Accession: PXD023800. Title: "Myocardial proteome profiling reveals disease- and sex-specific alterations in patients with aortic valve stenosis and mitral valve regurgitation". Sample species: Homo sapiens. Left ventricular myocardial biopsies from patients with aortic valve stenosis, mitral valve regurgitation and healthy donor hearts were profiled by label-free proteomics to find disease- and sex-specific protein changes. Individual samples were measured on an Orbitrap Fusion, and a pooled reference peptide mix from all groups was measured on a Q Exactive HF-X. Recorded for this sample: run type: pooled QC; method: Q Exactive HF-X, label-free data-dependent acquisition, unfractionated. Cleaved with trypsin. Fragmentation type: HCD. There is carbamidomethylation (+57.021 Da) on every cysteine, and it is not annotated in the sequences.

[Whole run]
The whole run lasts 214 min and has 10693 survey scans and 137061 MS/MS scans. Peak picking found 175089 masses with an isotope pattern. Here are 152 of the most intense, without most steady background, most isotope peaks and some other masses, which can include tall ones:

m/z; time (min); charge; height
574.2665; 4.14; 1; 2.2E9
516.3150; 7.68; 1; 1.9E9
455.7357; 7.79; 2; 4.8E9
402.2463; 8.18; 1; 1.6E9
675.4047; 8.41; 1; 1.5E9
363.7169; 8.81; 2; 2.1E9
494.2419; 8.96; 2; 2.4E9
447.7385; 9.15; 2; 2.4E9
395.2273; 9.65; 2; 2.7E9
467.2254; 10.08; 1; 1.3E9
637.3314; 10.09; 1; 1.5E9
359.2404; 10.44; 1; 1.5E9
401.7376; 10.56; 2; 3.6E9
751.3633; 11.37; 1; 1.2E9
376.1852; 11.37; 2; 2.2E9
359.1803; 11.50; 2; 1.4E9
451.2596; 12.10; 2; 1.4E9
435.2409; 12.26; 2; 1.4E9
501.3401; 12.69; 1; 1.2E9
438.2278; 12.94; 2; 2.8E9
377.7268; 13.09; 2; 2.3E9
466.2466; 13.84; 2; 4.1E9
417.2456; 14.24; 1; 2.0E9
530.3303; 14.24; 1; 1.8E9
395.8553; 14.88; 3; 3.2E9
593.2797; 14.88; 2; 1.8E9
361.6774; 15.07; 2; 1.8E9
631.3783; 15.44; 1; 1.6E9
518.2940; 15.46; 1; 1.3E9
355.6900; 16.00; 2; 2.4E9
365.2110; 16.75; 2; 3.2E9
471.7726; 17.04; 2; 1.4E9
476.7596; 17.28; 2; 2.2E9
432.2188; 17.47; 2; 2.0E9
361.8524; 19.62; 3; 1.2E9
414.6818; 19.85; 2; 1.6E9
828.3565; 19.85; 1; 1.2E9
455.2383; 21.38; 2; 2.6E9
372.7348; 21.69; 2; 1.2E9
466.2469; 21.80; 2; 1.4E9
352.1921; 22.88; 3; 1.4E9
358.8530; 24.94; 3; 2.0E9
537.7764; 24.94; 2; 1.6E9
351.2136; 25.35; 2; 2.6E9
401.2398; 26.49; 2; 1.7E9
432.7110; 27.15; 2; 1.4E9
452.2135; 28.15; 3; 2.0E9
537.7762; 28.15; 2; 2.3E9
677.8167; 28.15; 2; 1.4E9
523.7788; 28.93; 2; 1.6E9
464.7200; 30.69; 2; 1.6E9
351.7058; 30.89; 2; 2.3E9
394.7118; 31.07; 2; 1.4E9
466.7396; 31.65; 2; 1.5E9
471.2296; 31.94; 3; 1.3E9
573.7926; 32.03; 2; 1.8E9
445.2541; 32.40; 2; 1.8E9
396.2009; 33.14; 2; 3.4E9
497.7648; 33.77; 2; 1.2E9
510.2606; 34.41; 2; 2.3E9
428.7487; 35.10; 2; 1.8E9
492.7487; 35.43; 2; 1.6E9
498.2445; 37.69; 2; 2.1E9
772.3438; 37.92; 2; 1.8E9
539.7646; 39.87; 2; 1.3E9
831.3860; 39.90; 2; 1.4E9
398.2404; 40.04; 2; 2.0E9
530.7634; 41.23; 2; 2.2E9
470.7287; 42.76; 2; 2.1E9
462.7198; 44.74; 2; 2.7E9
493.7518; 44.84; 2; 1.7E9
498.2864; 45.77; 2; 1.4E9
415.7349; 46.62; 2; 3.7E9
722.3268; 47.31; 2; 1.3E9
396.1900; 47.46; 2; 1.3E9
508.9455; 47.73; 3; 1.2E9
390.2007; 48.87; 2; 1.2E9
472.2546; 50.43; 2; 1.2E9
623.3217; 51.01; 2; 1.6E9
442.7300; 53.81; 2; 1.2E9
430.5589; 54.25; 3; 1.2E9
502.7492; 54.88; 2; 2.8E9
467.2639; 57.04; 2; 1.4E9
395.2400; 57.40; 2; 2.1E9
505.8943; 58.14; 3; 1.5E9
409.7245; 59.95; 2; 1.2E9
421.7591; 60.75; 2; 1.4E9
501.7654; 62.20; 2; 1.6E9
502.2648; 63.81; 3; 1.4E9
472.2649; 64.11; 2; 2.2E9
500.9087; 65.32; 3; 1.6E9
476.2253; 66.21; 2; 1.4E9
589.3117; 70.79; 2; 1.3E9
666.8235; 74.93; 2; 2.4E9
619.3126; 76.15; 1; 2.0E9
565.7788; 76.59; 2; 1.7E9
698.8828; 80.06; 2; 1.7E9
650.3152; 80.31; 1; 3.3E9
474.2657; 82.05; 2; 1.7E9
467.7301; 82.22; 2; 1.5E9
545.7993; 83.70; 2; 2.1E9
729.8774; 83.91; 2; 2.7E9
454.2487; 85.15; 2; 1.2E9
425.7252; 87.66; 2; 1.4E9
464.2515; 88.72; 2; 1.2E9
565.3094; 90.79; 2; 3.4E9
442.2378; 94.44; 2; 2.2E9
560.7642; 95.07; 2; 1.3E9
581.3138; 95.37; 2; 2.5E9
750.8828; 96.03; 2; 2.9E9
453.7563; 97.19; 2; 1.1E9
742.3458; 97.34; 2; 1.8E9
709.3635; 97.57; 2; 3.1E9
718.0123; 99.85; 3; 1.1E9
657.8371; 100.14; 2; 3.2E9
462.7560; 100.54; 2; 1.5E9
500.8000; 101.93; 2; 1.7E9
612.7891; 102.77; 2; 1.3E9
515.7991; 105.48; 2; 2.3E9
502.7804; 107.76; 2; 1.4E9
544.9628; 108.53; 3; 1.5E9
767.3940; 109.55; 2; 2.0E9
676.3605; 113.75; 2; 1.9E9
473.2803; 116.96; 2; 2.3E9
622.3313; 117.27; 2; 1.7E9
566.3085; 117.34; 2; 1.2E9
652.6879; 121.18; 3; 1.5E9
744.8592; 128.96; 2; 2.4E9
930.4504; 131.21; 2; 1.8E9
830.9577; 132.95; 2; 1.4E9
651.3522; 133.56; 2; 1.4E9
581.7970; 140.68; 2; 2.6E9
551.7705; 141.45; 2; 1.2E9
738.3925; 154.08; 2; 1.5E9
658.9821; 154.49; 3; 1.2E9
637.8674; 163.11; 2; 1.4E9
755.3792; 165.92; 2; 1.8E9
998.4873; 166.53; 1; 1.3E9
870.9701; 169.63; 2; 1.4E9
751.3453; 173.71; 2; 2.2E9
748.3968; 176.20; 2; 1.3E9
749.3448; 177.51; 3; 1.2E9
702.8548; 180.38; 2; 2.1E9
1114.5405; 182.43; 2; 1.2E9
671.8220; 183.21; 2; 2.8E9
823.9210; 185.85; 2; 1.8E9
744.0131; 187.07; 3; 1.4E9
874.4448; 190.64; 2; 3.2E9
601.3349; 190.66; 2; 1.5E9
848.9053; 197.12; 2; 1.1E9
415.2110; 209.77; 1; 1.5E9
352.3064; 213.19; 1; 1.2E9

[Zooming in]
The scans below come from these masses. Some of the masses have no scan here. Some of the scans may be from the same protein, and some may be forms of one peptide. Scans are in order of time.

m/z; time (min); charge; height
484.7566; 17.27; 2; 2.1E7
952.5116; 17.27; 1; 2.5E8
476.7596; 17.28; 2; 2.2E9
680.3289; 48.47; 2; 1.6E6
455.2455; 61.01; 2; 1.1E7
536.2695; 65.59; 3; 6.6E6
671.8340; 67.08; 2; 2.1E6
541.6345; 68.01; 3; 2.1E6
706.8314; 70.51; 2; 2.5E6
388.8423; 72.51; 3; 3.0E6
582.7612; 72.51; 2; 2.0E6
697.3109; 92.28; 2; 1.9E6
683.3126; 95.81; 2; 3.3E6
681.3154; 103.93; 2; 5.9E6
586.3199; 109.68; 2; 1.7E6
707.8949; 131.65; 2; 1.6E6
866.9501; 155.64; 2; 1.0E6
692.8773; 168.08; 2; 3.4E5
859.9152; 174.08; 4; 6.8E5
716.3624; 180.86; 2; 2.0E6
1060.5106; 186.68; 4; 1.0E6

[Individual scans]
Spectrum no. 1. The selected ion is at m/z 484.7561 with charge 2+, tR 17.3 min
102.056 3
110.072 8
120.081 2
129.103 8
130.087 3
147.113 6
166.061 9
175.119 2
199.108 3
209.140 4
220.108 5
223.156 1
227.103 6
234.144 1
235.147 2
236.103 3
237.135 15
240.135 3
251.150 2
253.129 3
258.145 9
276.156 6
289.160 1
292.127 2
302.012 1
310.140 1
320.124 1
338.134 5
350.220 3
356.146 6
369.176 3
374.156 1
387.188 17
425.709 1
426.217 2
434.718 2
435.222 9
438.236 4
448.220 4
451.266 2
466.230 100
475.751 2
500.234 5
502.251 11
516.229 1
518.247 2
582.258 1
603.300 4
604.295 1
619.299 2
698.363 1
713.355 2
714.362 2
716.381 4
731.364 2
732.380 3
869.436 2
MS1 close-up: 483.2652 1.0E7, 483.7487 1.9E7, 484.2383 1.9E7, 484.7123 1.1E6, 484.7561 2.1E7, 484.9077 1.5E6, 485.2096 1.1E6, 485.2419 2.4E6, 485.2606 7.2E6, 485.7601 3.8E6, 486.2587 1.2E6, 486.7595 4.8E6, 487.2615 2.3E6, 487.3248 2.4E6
Peak assignments:
102.056 imm E
110.072 imm H
129.103 y1-H2O
130.087 y1-NH3
147.113 y1
209.140 a2
237.135 b2
258.145 y2-H2O
276.156 y2
350.220 b3
387.188 y3-H2O
426.217 y7-H2O++
435.222 y7++
451.266 b4
475.751 precursor-H2O++
500.234 y4-H2O
518.247 y4
619.299 y5
714.362 y6-H2O
732.380 y6
869.436 y7
Likeliest peptide: VHLTP(+15.99)EEK
Posterior probability: 75%
Source protein: Hemoglobin subunit beta (HBB, P68871) (or a close relative), if the peptide is right

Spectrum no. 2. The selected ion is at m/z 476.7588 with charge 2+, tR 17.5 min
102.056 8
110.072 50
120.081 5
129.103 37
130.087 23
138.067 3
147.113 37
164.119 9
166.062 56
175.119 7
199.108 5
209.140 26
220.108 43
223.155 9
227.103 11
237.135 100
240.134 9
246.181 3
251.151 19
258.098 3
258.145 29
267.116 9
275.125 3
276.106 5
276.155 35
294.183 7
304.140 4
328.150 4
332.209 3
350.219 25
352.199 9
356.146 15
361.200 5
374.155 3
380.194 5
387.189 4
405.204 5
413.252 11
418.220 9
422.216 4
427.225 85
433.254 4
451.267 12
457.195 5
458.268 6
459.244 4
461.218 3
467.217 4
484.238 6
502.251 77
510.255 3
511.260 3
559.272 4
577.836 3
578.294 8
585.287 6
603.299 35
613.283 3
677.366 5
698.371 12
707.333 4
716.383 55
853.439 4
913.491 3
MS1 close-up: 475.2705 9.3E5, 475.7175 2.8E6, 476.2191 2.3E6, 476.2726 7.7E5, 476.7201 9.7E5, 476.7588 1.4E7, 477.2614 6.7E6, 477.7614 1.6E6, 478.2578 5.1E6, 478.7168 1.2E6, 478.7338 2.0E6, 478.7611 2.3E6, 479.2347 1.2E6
Peak assignments:
102.056 imm E
110.072 imm H
129.103 y1-H2O
130.087 y1-NH3
147.113 y1
199.108 int TP
209.140 a2
223.155 int HL-CO
227.103 int PE
237.135 b2
251.151 int HL
258.145 y2-H2O
276.155 y2
328.150 int TPE
332.209 b3-H2O
350.219 b3
352.199 int HLT
356.146 int PEE
387.189 y3-H2O
418.220 y7-H2O++
427.225 y7++
433.254 b4-H2O
451.267 b4
457.195 int TPEE
484.238 y4-H2O
502.251 y4
585.287 y5-H2O
603.299 y5
677.366 b6
698.371 y6-H2O
716.383 y6
853.439 y7
Likeliest peptide: VHLTPEEK
Posterior probability: 99%
Source protein: Hemoglobin subunit beta (HBB, P68871) (or a close relative)

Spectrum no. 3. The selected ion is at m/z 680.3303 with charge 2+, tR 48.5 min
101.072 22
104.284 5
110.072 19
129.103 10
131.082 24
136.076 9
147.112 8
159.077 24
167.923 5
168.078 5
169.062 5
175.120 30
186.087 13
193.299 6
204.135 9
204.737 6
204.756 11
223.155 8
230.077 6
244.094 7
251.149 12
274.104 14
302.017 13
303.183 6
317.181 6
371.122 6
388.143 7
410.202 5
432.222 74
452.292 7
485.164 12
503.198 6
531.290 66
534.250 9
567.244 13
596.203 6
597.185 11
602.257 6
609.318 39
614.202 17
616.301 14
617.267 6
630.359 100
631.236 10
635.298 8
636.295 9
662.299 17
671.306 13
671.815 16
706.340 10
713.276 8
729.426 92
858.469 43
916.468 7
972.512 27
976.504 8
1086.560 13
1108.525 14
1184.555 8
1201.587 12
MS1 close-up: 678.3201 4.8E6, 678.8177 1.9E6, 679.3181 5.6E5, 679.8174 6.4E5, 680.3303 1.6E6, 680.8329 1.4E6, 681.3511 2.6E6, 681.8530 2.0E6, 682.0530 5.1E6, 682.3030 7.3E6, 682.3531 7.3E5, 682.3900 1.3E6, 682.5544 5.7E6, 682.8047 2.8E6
Peak assignments:
131.082 a2
159.077 b2
175.120 y1
230.077 int DN
244.094 int NE
274.104 b3
371.122 b4-NH3
388.143 b4
432.222 y4
485.164 b5-NH3
531.290 y5
614.202 b6-NH3
630.359 y6
631.236 b6
671.815 precursor-NH3++
713.276 b7-NH3
729.426 y7
858.469 y8
972.512 y9
1086.560 y10
1184.555 y11-NH3
1201.587 y11
Likeliest peptide: SADNNEVVVGAER
Posterior probability: 99%
Source protein: Delta-sarcoglycan (SGCD, Q92629)

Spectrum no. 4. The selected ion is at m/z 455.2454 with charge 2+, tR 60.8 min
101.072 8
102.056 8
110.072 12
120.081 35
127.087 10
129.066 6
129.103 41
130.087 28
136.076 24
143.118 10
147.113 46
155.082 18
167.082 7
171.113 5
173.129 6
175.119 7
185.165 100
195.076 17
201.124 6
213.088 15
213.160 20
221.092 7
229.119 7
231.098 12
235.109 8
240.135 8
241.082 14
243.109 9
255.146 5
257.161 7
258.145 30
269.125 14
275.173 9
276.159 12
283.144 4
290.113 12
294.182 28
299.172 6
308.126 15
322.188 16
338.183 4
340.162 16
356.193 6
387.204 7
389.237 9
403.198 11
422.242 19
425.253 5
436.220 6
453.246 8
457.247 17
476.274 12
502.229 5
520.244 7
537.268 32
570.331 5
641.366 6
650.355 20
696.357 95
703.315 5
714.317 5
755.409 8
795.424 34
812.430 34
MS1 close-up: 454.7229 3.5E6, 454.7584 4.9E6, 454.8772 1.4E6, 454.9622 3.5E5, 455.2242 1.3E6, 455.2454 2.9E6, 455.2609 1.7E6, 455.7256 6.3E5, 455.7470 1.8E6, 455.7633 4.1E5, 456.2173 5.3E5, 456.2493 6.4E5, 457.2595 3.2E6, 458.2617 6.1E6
Peak assignments:
120.081 imm F
127.087 a2
129.103 y1-H2O
130.087 y1-NH3
136.076 imm Y
147.113 y1
155.082 b2
243.109 int GNA
269.125 b3
294.182 y2
299.172 int NAL
340.162 b4
356.193 int GNAL
425.253 a5
436.220 b5-NH3
453.246 b5
457.247 y3
570.331 y4
641.366 y5
755.409 y6
812.430 y7
Likeliest peptide: PGNALYFK
Posterior probability: 99%
Source protein: Delta-sarcoglycan (SGCD, Q92629)

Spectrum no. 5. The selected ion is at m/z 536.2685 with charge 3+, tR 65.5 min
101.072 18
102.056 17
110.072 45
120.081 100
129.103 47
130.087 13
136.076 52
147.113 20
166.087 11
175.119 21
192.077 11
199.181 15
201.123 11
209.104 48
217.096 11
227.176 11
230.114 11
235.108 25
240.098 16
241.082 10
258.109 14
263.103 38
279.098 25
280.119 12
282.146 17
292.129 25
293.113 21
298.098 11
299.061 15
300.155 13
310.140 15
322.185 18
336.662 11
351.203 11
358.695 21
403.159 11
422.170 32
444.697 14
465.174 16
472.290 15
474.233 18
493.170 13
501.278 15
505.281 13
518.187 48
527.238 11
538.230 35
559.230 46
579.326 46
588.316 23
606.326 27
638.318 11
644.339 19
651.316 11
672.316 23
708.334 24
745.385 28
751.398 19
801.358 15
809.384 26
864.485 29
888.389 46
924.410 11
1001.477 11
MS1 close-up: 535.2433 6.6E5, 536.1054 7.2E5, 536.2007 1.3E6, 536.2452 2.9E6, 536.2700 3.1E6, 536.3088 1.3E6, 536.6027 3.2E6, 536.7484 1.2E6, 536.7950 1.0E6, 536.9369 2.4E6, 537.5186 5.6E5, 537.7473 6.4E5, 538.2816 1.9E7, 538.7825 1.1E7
Peak assignments:
102.056 imm E
110.072 imm H
120.081 imm F
129.103 y1-H2O
130.087 y1-NH3
147.113 y1
280.119 y4++
336.662 y5++
351.203 b7-H2O++
422.170 y3
444.697 y7++
505.281 b5
559.230 y4
588.316 b6-H2O
606.326 b6
672.316 y5
801.358 y6
888.389 y7
1001.477 y8
Likeliest peptide: KGTFATLSELHCDK
Posterior probability: 99%
Source protein: Hemoglobin subunit beta (HBB, P68871) (or a close relative)

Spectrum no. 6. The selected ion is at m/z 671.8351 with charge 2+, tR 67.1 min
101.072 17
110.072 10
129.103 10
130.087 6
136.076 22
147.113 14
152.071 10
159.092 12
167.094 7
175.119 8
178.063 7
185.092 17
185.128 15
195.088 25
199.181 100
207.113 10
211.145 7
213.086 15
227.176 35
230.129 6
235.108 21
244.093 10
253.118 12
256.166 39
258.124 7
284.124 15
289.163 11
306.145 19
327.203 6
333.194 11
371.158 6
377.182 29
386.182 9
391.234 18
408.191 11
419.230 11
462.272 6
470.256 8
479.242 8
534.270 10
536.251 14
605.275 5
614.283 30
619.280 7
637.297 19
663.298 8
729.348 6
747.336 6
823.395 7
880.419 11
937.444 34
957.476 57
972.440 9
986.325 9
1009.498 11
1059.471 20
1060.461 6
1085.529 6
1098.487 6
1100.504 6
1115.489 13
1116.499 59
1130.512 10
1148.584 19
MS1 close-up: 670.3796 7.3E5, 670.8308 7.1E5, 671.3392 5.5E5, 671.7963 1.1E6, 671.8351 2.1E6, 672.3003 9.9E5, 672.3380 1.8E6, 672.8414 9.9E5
Peak assignments:
101.072 imm Q
159.092 imm W
175.119 y1
230.129 a2
258.124 b2
289.163 y2
386.182 b3
479.242 y8++
534.270 y9-H2O++
619.280 y5
747.336 y6
957.476 y8
1085.529 y9
Likeliest peptide: WAQPLQNTDNR
Posterior probability: 60%
Source protein: EH domain-containing protein 4 (EHD4, Q9H223), if the peptide is right

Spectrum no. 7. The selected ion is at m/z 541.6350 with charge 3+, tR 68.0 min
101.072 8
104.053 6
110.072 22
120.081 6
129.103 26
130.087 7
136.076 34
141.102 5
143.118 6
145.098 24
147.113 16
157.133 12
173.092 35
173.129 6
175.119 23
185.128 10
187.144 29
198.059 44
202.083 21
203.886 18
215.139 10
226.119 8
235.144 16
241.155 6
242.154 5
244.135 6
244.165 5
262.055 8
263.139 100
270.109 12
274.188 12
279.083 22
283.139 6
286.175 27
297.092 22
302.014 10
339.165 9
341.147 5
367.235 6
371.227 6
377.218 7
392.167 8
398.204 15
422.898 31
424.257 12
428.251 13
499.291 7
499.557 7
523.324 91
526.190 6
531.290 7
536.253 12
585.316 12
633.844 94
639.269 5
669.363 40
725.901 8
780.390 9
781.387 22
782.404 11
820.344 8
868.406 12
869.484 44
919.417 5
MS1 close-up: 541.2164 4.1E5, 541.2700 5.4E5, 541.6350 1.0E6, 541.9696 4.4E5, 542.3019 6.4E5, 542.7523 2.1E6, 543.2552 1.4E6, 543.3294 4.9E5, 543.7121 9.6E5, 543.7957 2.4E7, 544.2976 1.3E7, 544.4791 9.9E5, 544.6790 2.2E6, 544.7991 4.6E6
Peak assignments:
101.072 imm Q
145.098 a2
173.092 b2
175.119 y1
226.119 int APG
270.109 int PGD
274.188 y2
286.175 b3
341.147 int APGD
398.204 int PGDK
499.291 y8++
531.290 y4
585.316 y10++
633.844 y11++
669.363 y12++
725.901 y13++
869.484 y7
Likeliest peptide: TAIAPGDKPQIQEVR
Posterior probability: 99%
Source protein: Anion exchange protein 3 (SLC4A3, P48751)

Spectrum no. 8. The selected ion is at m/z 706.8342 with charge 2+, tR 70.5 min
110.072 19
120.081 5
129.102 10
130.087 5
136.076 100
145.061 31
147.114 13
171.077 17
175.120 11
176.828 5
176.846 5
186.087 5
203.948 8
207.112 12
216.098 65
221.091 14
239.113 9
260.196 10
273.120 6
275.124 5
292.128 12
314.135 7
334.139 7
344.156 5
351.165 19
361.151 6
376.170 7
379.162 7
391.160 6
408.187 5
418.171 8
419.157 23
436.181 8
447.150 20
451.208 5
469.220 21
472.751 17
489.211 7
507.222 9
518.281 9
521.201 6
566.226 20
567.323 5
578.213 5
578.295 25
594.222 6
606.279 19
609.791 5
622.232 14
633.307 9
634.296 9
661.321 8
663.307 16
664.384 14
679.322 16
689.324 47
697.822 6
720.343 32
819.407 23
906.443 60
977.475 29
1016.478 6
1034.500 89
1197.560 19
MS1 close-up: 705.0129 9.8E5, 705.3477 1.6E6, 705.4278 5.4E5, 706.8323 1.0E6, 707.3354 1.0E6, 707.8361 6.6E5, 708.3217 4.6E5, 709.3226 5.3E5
Peak assignments:
129.102 y1-H2O
130.087 y1-NH3
136.076 imm Y
145.061 b2
147.114 y1
216.098 b3
221.091 int YG
260.196 y2
292.128 int GAY
351.165 a4
361.151 b4-H2O
379.162 b4
408.187 a5
418.171 b5-H2O
436.181 b5
489.211 b6-H2O
507.222 b6
518.281 y4
633.307 y5
663.307 y13++
697.822 precursor-H2O++
720.343 y6
819.407 y7
906.443 y8
977.475 y9
1016.478 y10-H2O
1034.500 y10
1197.560 y11
Likeliest peptide: SGAYGASVSDEELK
Posterior probability: 99%
Source protein: MICOS complex subunit MIC19 (CHCHD3, Q9NX63)

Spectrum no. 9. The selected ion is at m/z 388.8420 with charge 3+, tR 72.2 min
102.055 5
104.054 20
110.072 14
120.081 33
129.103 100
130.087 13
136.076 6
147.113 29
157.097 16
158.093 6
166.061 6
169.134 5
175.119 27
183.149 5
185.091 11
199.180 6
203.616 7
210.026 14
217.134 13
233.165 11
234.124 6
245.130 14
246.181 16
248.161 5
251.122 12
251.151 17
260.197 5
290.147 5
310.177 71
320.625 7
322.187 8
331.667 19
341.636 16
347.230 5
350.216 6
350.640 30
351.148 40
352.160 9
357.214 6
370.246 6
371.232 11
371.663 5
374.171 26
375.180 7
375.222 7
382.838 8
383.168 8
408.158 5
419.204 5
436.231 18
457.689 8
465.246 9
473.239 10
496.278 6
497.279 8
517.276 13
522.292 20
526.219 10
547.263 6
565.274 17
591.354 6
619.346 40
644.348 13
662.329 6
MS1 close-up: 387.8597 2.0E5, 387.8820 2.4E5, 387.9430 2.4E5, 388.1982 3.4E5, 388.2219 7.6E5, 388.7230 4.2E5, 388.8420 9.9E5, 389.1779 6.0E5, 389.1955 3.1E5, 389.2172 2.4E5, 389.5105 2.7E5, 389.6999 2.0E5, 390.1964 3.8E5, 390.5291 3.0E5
Peak assignments:
102.055 imm E
110.072 imm H
120.081 imm F
158.093 y1-NH3
175.119 y1
251.151 b2
322.187 y2
331.667 y5++
350.216 b3
351.148 y8+++
382.838 precursor-H2O+++
383.168 precursor-NH3+++
408.158 y6++
419.204 y3-NH3
436.231 y3
457.689 y7++
526.219 y8++
547.263 y4-H2O
565.274 y4
662.329 y5
Likeliest peptide: LHVDPENFR + a calcium ion in place of two protons (+37.947 Da) (site open)
Posterior probability: 90%
Source protein: Hemoglobin subunit beta (HBB, P68871) (or a close relative)

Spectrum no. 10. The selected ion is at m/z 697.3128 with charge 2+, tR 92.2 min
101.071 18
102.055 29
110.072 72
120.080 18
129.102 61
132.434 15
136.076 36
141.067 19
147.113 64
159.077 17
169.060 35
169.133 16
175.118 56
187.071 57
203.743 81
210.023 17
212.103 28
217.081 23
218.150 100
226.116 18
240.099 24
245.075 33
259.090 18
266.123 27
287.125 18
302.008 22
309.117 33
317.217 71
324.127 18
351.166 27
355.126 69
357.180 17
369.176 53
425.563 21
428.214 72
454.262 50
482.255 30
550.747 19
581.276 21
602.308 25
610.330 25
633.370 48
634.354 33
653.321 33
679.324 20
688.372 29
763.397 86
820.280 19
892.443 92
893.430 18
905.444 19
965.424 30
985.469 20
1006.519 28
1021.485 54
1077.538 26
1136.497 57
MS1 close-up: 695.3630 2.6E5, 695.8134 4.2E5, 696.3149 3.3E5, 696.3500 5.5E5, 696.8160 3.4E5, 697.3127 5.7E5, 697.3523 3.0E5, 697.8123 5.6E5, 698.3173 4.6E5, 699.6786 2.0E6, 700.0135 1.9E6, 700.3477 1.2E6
Peak assignments:
102.055 a1
129.102 y1-H2O
147.113 y1
159.077 a2
169.060 b2-H2O
187.071 b2
218.150 y2
240.099 b3-H2O
317.217 y3
355.126 b4-H2O
634.354 y5
763.397 y6
892.443 y7
1021.485 y8
1136.497 y9
Likeliest peptide: EGADEEEW(+31.99)VVAK
Posterior probability: 90%
Source protein: EH domain-containing protein 4 (EHD4, Q9H223)

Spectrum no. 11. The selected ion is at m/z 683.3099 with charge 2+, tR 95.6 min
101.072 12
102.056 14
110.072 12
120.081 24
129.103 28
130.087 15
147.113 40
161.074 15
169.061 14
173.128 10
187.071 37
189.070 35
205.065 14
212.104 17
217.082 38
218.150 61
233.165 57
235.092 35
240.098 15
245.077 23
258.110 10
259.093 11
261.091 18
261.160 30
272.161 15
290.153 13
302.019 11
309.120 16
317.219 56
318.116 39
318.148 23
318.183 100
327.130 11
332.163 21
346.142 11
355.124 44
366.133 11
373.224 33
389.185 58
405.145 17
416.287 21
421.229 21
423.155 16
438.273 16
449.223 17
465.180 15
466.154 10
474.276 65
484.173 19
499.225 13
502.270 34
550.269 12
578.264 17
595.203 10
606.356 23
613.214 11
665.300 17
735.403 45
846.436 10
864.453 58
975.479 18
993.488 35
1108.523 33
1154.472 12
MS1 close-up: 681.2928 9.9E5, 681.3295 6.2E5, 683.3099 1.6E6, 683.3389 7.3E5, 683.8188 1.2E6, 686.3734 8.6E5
Relative to scan 10, the neutral mass is about 28.01 Da lighter. Shared peaks include scan 10's b2, y1, y2 and y3. Moved by the same mass: that scan's y5 to 606.356, y6 to 735.403, y7 to 864.453, y8 to 993.488.
Peak assignments:
102.056 a1
129.103 y1-H2O
130.087 y1-NH3
147.113 y1
169.061 b2-H2O
187.071 b2
218.150 y2
240.098 b3-H2O
258.110 b3
317.219 y3
355.124 b4-H2O
416.287 y4
484.173 b5-H2O
606.356 y5
613.214 b6-H2O
735.403 y6
846.436 y7-H2O
864.453 y7
975.479 y8-H2O
993.488 y8
1108.523 y9
Likeliest peptide: EGADEEEW(+3.99)VVAK
Posterior probability: 90%
Source protein: EH domain-containing protein 4 (EHD4, Q9H223)

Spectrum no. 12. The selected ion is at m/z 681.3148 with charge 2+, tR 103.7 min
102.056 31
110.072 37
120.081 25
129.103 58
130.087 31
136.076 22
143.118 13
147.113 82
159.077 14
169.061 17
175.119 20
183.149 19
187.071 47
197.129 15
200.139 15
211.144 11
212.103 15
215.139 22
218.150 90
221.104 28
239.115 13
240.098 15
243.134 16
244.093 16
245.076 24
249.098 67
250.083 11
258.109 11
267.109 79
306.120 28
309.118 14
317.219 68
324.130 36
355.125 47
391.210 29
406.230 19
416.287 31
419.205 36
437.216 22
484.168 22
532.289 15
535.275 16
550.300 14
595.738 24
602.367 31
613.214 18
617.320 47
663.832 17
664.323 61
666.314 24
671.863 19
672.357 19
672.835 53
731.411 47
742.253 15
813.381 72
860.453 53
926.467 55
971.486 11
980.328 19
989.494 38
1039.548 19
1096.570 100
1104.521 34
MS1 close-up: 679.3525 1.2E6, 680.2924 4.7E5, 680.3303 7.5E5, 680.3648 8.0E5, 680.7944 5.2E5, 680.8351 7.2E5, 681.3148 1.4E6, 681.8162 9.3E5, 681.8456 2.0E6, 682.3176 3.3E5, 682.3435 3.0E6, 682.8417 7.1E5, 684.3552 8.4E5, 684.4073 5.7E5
Compared with scan 11, this peptide measures about 3.99 Da lighter. Shared peaks include scan 11's b2, b3, y1, y2, y3 and y4. Shifted by that mass: that scan's y5 to 602.367, y6 to 731.411, y7 to 860.453, y8 to 989.494, y9 to 1104.521.
Peak assignments:
102.056 a1
129.103 y1-H2O
130.087 y1-NH3
147.113 y1
159.077 a2
169.061 b2-H2O
187.071 b2
200.139 y2-H2O
218.150 y2
240.098 b3-H2O
244.093 int GAD
258.109 b3
317.219 y3
355.125 b4-H2O
416.287 y4
484.168 b5-H2O
602.367 y5
613.214 b6-H2O
731.411 y6
742.253 b7-H2O
860.453 y7
971.486 y8-H2O
989.494 y8
1104.521 y9
Likeliest peptide: EGADEEEWVVAK
Posterior probability: 99%
Source protein: EH domain-containing protein 4 (EHD4, Q9H223)

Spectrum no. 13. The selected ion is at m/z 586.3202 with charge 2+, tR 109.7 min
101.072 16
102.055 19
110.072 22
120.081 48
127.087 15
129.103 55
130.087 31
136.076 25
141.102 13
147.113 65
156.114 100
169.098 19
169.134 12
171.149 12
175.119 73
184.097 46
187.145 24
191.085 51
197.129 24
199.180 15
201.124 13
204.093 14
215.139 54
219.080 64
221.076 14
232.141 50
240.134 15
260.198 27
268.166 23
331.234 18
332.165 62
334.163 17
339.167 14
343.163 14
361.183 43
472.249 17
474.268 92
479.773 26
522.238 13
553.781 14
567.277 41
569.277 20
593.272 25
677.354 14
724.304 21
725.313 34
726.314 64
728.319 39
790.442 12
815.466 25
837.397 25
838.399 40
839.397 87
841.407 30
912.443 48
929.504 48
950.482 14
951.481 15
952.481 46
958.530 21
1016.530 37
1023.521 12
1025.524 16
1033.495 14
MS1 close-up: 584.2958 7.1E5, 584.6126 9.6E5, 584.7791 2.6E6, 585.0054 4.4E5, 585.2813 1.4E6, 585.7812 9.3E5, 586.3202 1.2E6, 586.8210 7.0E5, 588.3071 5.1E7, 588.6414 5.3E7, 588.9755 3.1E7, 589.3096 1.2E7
Peak assignments:
101.072 a1
102.055 imm E
129.103 y1-H2O
130.087 y1-NH3
147.113 y1
260.198 y2
331.234 y3
339.167 b3-H2O
728.319 b6
815.466 y7
841.407 b7
912.443 b8
1025.524 b9
Likeliest peptide: QDIENQLAIK
Posterior probability: 98%
Source protein: Nesprin-2 (SYNE2, Q8WXH0)

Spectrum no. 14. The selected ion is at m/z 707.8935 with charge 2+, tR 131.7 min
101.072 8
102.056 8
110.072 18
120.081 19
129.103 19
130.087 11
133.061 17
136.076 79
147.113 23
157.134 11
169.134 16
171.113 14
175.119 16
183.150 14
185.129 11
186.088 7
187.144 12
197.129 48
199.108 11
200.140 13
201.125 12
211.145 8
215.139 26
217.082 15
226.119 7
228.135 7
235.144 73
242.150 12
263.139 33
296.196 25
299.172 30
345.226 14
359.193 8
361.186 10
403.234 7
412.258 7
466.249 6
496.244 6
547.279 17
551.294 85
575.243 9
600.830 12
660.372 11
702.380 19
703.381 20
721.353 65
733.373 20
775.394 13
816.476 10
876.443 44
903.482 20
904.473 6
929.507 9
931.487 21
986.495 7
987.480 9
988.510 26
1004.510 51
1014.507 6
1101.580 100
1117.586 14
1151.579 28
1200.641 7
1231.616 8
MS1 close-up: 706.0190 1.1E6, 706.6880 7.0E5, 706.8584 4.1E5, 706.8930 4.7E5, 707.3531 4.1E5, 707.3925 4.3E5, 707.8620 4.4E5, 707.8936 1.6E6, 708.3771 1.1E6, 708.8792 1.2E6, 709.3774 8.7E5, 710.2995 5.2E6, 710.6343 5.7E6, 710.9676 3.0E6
Peak assignments:
129.103 y1-H2O
130.087 y1-NH3
147.113 y1
187.144 a2
197.129 b2-H2O
215.139 b2
296.196 b3-H2O
359.193 y3
547.279 y5
551.294 y11++
600.830 y12++
733.373 y7
903.482 y9
1101.580 y11
1200.641 y12
Likeliest peptide: LTVPTGLSVTSPDK
Posterior probability: 99%
Source protein: Anion exchange protein 3 (SLC4A3, P48751)
Probably mixed in: IANLQTDLSDGLR (2+, m/z 708.38): y1 175.119, b2 185.129, b3 299.172, y3 345.226, b4 412.258, y6 660.372, y7 775.394, y8 876.443, y10 1117.586

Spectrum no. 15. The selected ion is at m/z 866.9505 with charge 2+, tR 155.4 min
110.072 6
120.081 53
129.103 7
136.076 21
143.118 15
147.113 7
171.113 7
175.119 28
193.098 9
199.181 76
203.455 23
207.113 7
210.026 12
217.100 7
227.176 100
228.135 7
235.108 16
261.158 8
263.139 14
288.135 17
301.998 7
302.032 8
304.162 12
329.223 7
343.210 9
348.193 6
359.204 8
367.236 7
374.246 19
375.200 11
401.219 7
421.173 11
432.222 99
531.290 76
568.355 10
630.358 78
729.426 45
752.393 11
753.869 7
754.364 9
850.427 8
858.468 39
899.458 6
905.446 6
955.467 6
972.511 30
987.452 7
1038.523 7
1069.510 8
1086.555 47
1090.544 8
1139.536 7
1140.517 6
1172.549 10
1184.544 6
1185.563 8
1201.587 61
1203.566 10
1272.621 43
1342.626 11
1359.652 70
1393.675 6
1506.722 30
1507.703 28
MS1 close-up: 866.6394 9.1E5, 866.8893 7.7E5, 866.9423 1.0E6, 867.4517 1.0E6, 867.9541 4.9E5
Against scan 3, the neutral mass is about 373.24 Da heavier. Shared peaks include scan 3's y4, y5, y6, y7, y8, y9, y10 and y11.
Peak assignments:
120.081 imm F
175.119 y1
199.181 a2
207.113 int FS-CO
217.100 int FS-H2O
227.176 b2
228.135 int VGA
235.108 int FS
261.158 int LF
304.162 y2
348.193 int LFS
374.246 b3
375.200 y3
421.173 int FSAD
432.222 y4
531.290 y5
630.358 y6
729.426 y7
753.869 y14++
754.364 y14++ iso1
858.468 y8
972.511 y9
987.452 b9-NH3
1086.555 y10
1201.587 y11
1272.621 y12
1342.626 y13-NH3
1359.652 y13
1506.722 y14
Likeliest peptide: LLFSADNNEVVVGAER
Posterior probability: 99%
Source protein: Delta-sarcoglycan (SGCD, Q92629)

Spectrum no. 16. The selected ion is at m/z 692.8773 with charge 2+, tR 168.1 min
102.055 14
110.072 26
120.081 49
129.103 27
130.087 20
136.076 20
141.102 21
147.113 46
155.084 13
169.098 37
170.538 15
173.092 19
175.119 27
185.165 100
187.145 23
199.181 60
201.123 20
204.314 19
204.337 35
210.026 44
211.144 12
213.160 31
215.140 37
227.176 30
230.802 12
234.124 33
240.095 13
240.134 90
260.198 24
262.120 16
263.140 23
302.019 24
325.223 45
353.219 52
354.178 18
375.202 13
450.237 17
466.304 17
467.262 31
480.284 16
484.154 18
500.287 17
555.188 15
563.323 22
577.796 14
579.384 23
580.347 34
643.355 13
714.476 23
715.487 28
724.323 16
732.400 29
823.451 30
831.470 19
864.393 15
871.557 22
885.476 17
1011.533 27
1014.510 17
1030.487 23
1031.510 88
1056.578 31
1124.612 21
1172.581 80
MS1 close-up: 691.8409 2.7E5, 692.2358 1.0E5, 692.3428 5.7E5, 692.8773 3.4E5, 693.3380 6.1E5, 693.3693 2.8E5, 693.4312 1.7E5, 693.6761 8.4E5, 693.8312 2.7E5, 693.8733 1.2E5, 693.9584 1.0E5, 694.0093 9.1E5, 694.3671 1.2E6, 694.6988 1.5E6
Peak assignments:
102.055 imm E
129.103 y1-H2O
130.087 y1-NH3
136.076 imm Y
147.113 y1
185.165 a2
213.160 b2
260.198 y2
353.219 b4-H2O
480.284 y4
577.796 y10-H2O++
643.355 y5
885.476 y7
1014.510 y8
1172.581 y10
Likeliest peptide: VLGTEELYGYLK
Posterior probability: 85%
Source protein: Casein kinase II subunit alpha' (CSNK2A2, P19784)

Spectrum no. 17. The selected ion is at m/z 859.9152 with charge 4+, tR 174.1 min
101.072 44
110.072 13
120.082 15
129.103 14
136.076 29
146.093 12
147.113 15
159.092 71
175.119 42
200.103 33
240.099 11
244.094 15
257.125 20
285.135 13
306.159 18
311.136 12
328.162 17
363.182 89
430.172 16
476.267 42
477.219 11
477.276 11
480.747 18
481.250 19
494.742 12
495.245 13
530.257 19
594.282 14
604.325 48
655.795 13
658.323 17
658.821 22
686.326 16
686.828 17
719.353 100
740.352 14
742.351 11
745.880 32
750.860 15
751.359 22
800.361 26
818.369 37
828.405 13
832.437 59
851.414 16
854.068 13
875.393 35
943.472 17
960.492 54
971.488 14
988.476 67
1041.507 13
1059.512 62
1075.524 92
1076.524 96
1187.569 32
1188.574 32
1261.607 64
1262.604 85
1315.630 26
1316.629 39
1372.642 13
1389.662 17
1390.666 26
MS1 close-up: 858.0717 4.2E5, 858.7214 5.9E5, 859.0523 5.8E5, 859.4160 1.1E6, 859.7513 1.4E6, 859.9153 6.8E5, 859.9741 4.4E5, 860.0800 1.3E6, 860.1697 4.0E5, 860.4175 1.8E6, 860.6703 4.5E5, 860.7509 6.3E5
Peak assignments:
101.072 imm Q
110.072 imm H
120.082 imm F
129.103 y1-H2O
136.076 imm Y
147.113 y1
285.135 b2
477.219 b8++
655.795 b11++
740.352 y7
Likeliest peptide: FHEFHSPALEDADFENKPM(+15.99)ILLVGQYSTGK
Posterior probability: 35%
Source protein: EH domain-containing protein 4 (EHD4, Q9H223), if the peptide is right

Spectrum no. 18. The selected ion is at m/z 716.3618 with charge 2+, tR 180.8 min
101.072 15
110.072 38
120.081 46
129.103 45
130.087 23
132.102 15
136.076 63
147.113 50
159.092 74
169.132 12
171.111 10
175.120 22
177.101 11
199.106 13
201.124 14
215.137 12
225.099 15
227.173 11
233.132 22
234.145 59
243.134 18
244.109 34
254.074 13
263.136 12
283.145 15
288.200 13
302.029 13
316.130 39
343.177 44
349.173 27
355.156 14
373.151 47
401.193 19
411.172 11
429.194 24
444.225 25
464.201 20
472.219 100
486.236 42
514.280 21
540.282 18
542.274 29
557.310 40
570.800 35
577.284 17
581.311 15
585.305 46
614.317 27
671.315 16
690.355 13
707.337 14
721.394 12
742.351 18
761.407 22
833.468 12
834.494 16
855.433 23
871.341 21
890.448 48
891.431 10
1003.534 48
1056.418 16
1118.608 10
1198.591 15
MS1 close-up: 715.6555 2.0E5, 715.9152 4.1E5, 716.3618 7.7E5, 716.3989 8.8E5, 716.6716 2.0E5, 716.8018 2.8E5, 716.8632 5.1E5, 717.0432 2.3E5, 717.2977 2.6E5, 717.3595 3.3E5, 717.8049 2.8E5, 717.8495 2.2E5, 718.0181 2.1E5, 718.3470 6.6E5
Peak assignments:
110.072 imm H
120.081 imm F
129.103 y1-H2O
130.087 y1-NH3
147.113 y1
177.101 a2
234.145 y2
349.173 y3
401.193 a4
429.194 b4
464.201 y4
514.280 a5
542.274 b5
570.800 y10++
577.284 y5
614.317 y11++
671.315 b6
742.351 b7
761.407 y7
855.433 b8
890.448 y8
1003.534 y9
1198.591 b11
Likeliest peptide: GFSHLEALLDDSK
Posterior probability: 99%
Source protein: Ubiquitin thioesterase OTUB1 (OTUB1, Q96FW1)

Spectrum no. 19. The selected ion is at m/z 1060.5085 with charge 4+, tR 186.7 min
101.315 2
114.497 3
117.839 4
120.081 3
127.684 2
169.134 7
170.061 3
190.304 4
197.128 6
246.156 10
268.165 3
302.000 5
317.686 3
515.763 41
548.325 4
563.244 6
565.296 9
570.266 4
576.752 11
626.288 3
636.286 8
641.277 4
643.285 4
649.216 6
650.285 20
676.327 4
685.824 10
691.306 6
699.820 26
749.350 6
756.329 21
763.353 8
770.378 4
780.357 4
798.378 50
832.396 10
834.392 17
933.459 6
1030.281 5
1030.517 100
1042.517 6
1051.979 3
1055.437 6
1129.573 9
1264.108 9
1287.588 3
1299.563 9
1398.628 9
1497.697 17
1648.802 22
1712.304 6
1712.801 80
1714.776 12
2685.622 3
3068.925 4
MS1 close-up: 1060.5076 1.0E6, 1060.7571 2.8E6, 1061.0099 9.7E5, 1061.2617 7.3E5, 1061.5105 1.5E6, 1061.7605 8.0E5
Peak assignments: none made
Likeliest peptide: not identified

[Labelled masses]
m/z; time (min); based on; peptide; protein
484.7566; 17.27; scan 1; VHLTP(+15.99)EEK (uncertain); HBB (or a close relative), if the peptide is right
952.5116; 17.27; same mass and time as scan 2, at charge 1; VHLTPEEK; HBB (or a close relative)
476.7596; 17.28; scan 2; VHLTPEEK; HBB (or a close relative)
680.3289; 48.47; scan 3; SADNNEVVVGAER; SGCD
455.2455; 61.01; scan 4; PGNALYFK; SGCD
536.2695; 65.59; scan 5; KGTFATLSELHCDK; HBB (or a close relative)
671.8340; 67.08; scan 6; WAQPLQNTDNR (uncertain); EHD4, if the peptide is right
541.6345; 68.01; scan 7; TAIAPGDKPQIQEVR; SLC4A3
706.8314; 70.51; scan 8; SGAYGASVSDEELK; CHCHD3
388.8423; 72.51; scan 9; LHVDPENFR and a calcium ion in place of two protons (+37.947 Da), position not fixed by the fragments; HBB (or a close relative)
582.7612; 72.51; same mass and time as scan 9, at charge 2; LHVDPENFR with a calcium ion in place of two protons (+37.947 Da); the site is not settled; HBB (or a close relative)
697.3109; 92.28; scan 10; EGADEEEW(+31.99)VVAK; EHD4
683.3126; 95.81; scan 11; EGADEEEW(+3.99)VVAK; EHD4
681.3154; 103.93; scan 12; EGADEEEWVVAK; EHD4
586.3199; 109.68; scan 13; QDIENQLAIK; SYNE2
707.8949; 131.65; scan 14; LTVPTGLSVTSPDK; SLC4A3
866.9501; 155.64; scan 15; LLFSADNNEVVVGAER; SGCD
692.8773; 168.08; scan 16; VLGTEELYGYLK; CSNK2A2
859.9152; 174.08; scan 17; FHEFHSPALEDADFENKPM(+15.99)ILLVGQYSTGK (only a guess); EHD4, if the peptide is right
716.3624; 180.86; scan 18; GFSHLEALLDDSK; OTUB1
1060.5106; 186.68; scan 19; unlabelled; -

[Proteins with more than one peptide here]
- Scans 2, 5 and 9: 3 peptides of Hemoglobin subunit beta (HBB, P68871). These scans cover residues 2-9 and 83-105 of its 147 residues. 2 of the peptides could also come from a close relative. Scan 1 may belong here too.
- Scans 3, 4 and 15: 3 peptides of Delta-sarcoglycan (SGCD, Q92629). These scans cover residues 97-104 and 147-162 of its 289 residues.
- Scans 7 and 14: 2 peptides of Anion exchange protein 3 (SLC4A3, P48751). These scans cover residues 954-967 and 1065-1079 of its 1232 residues.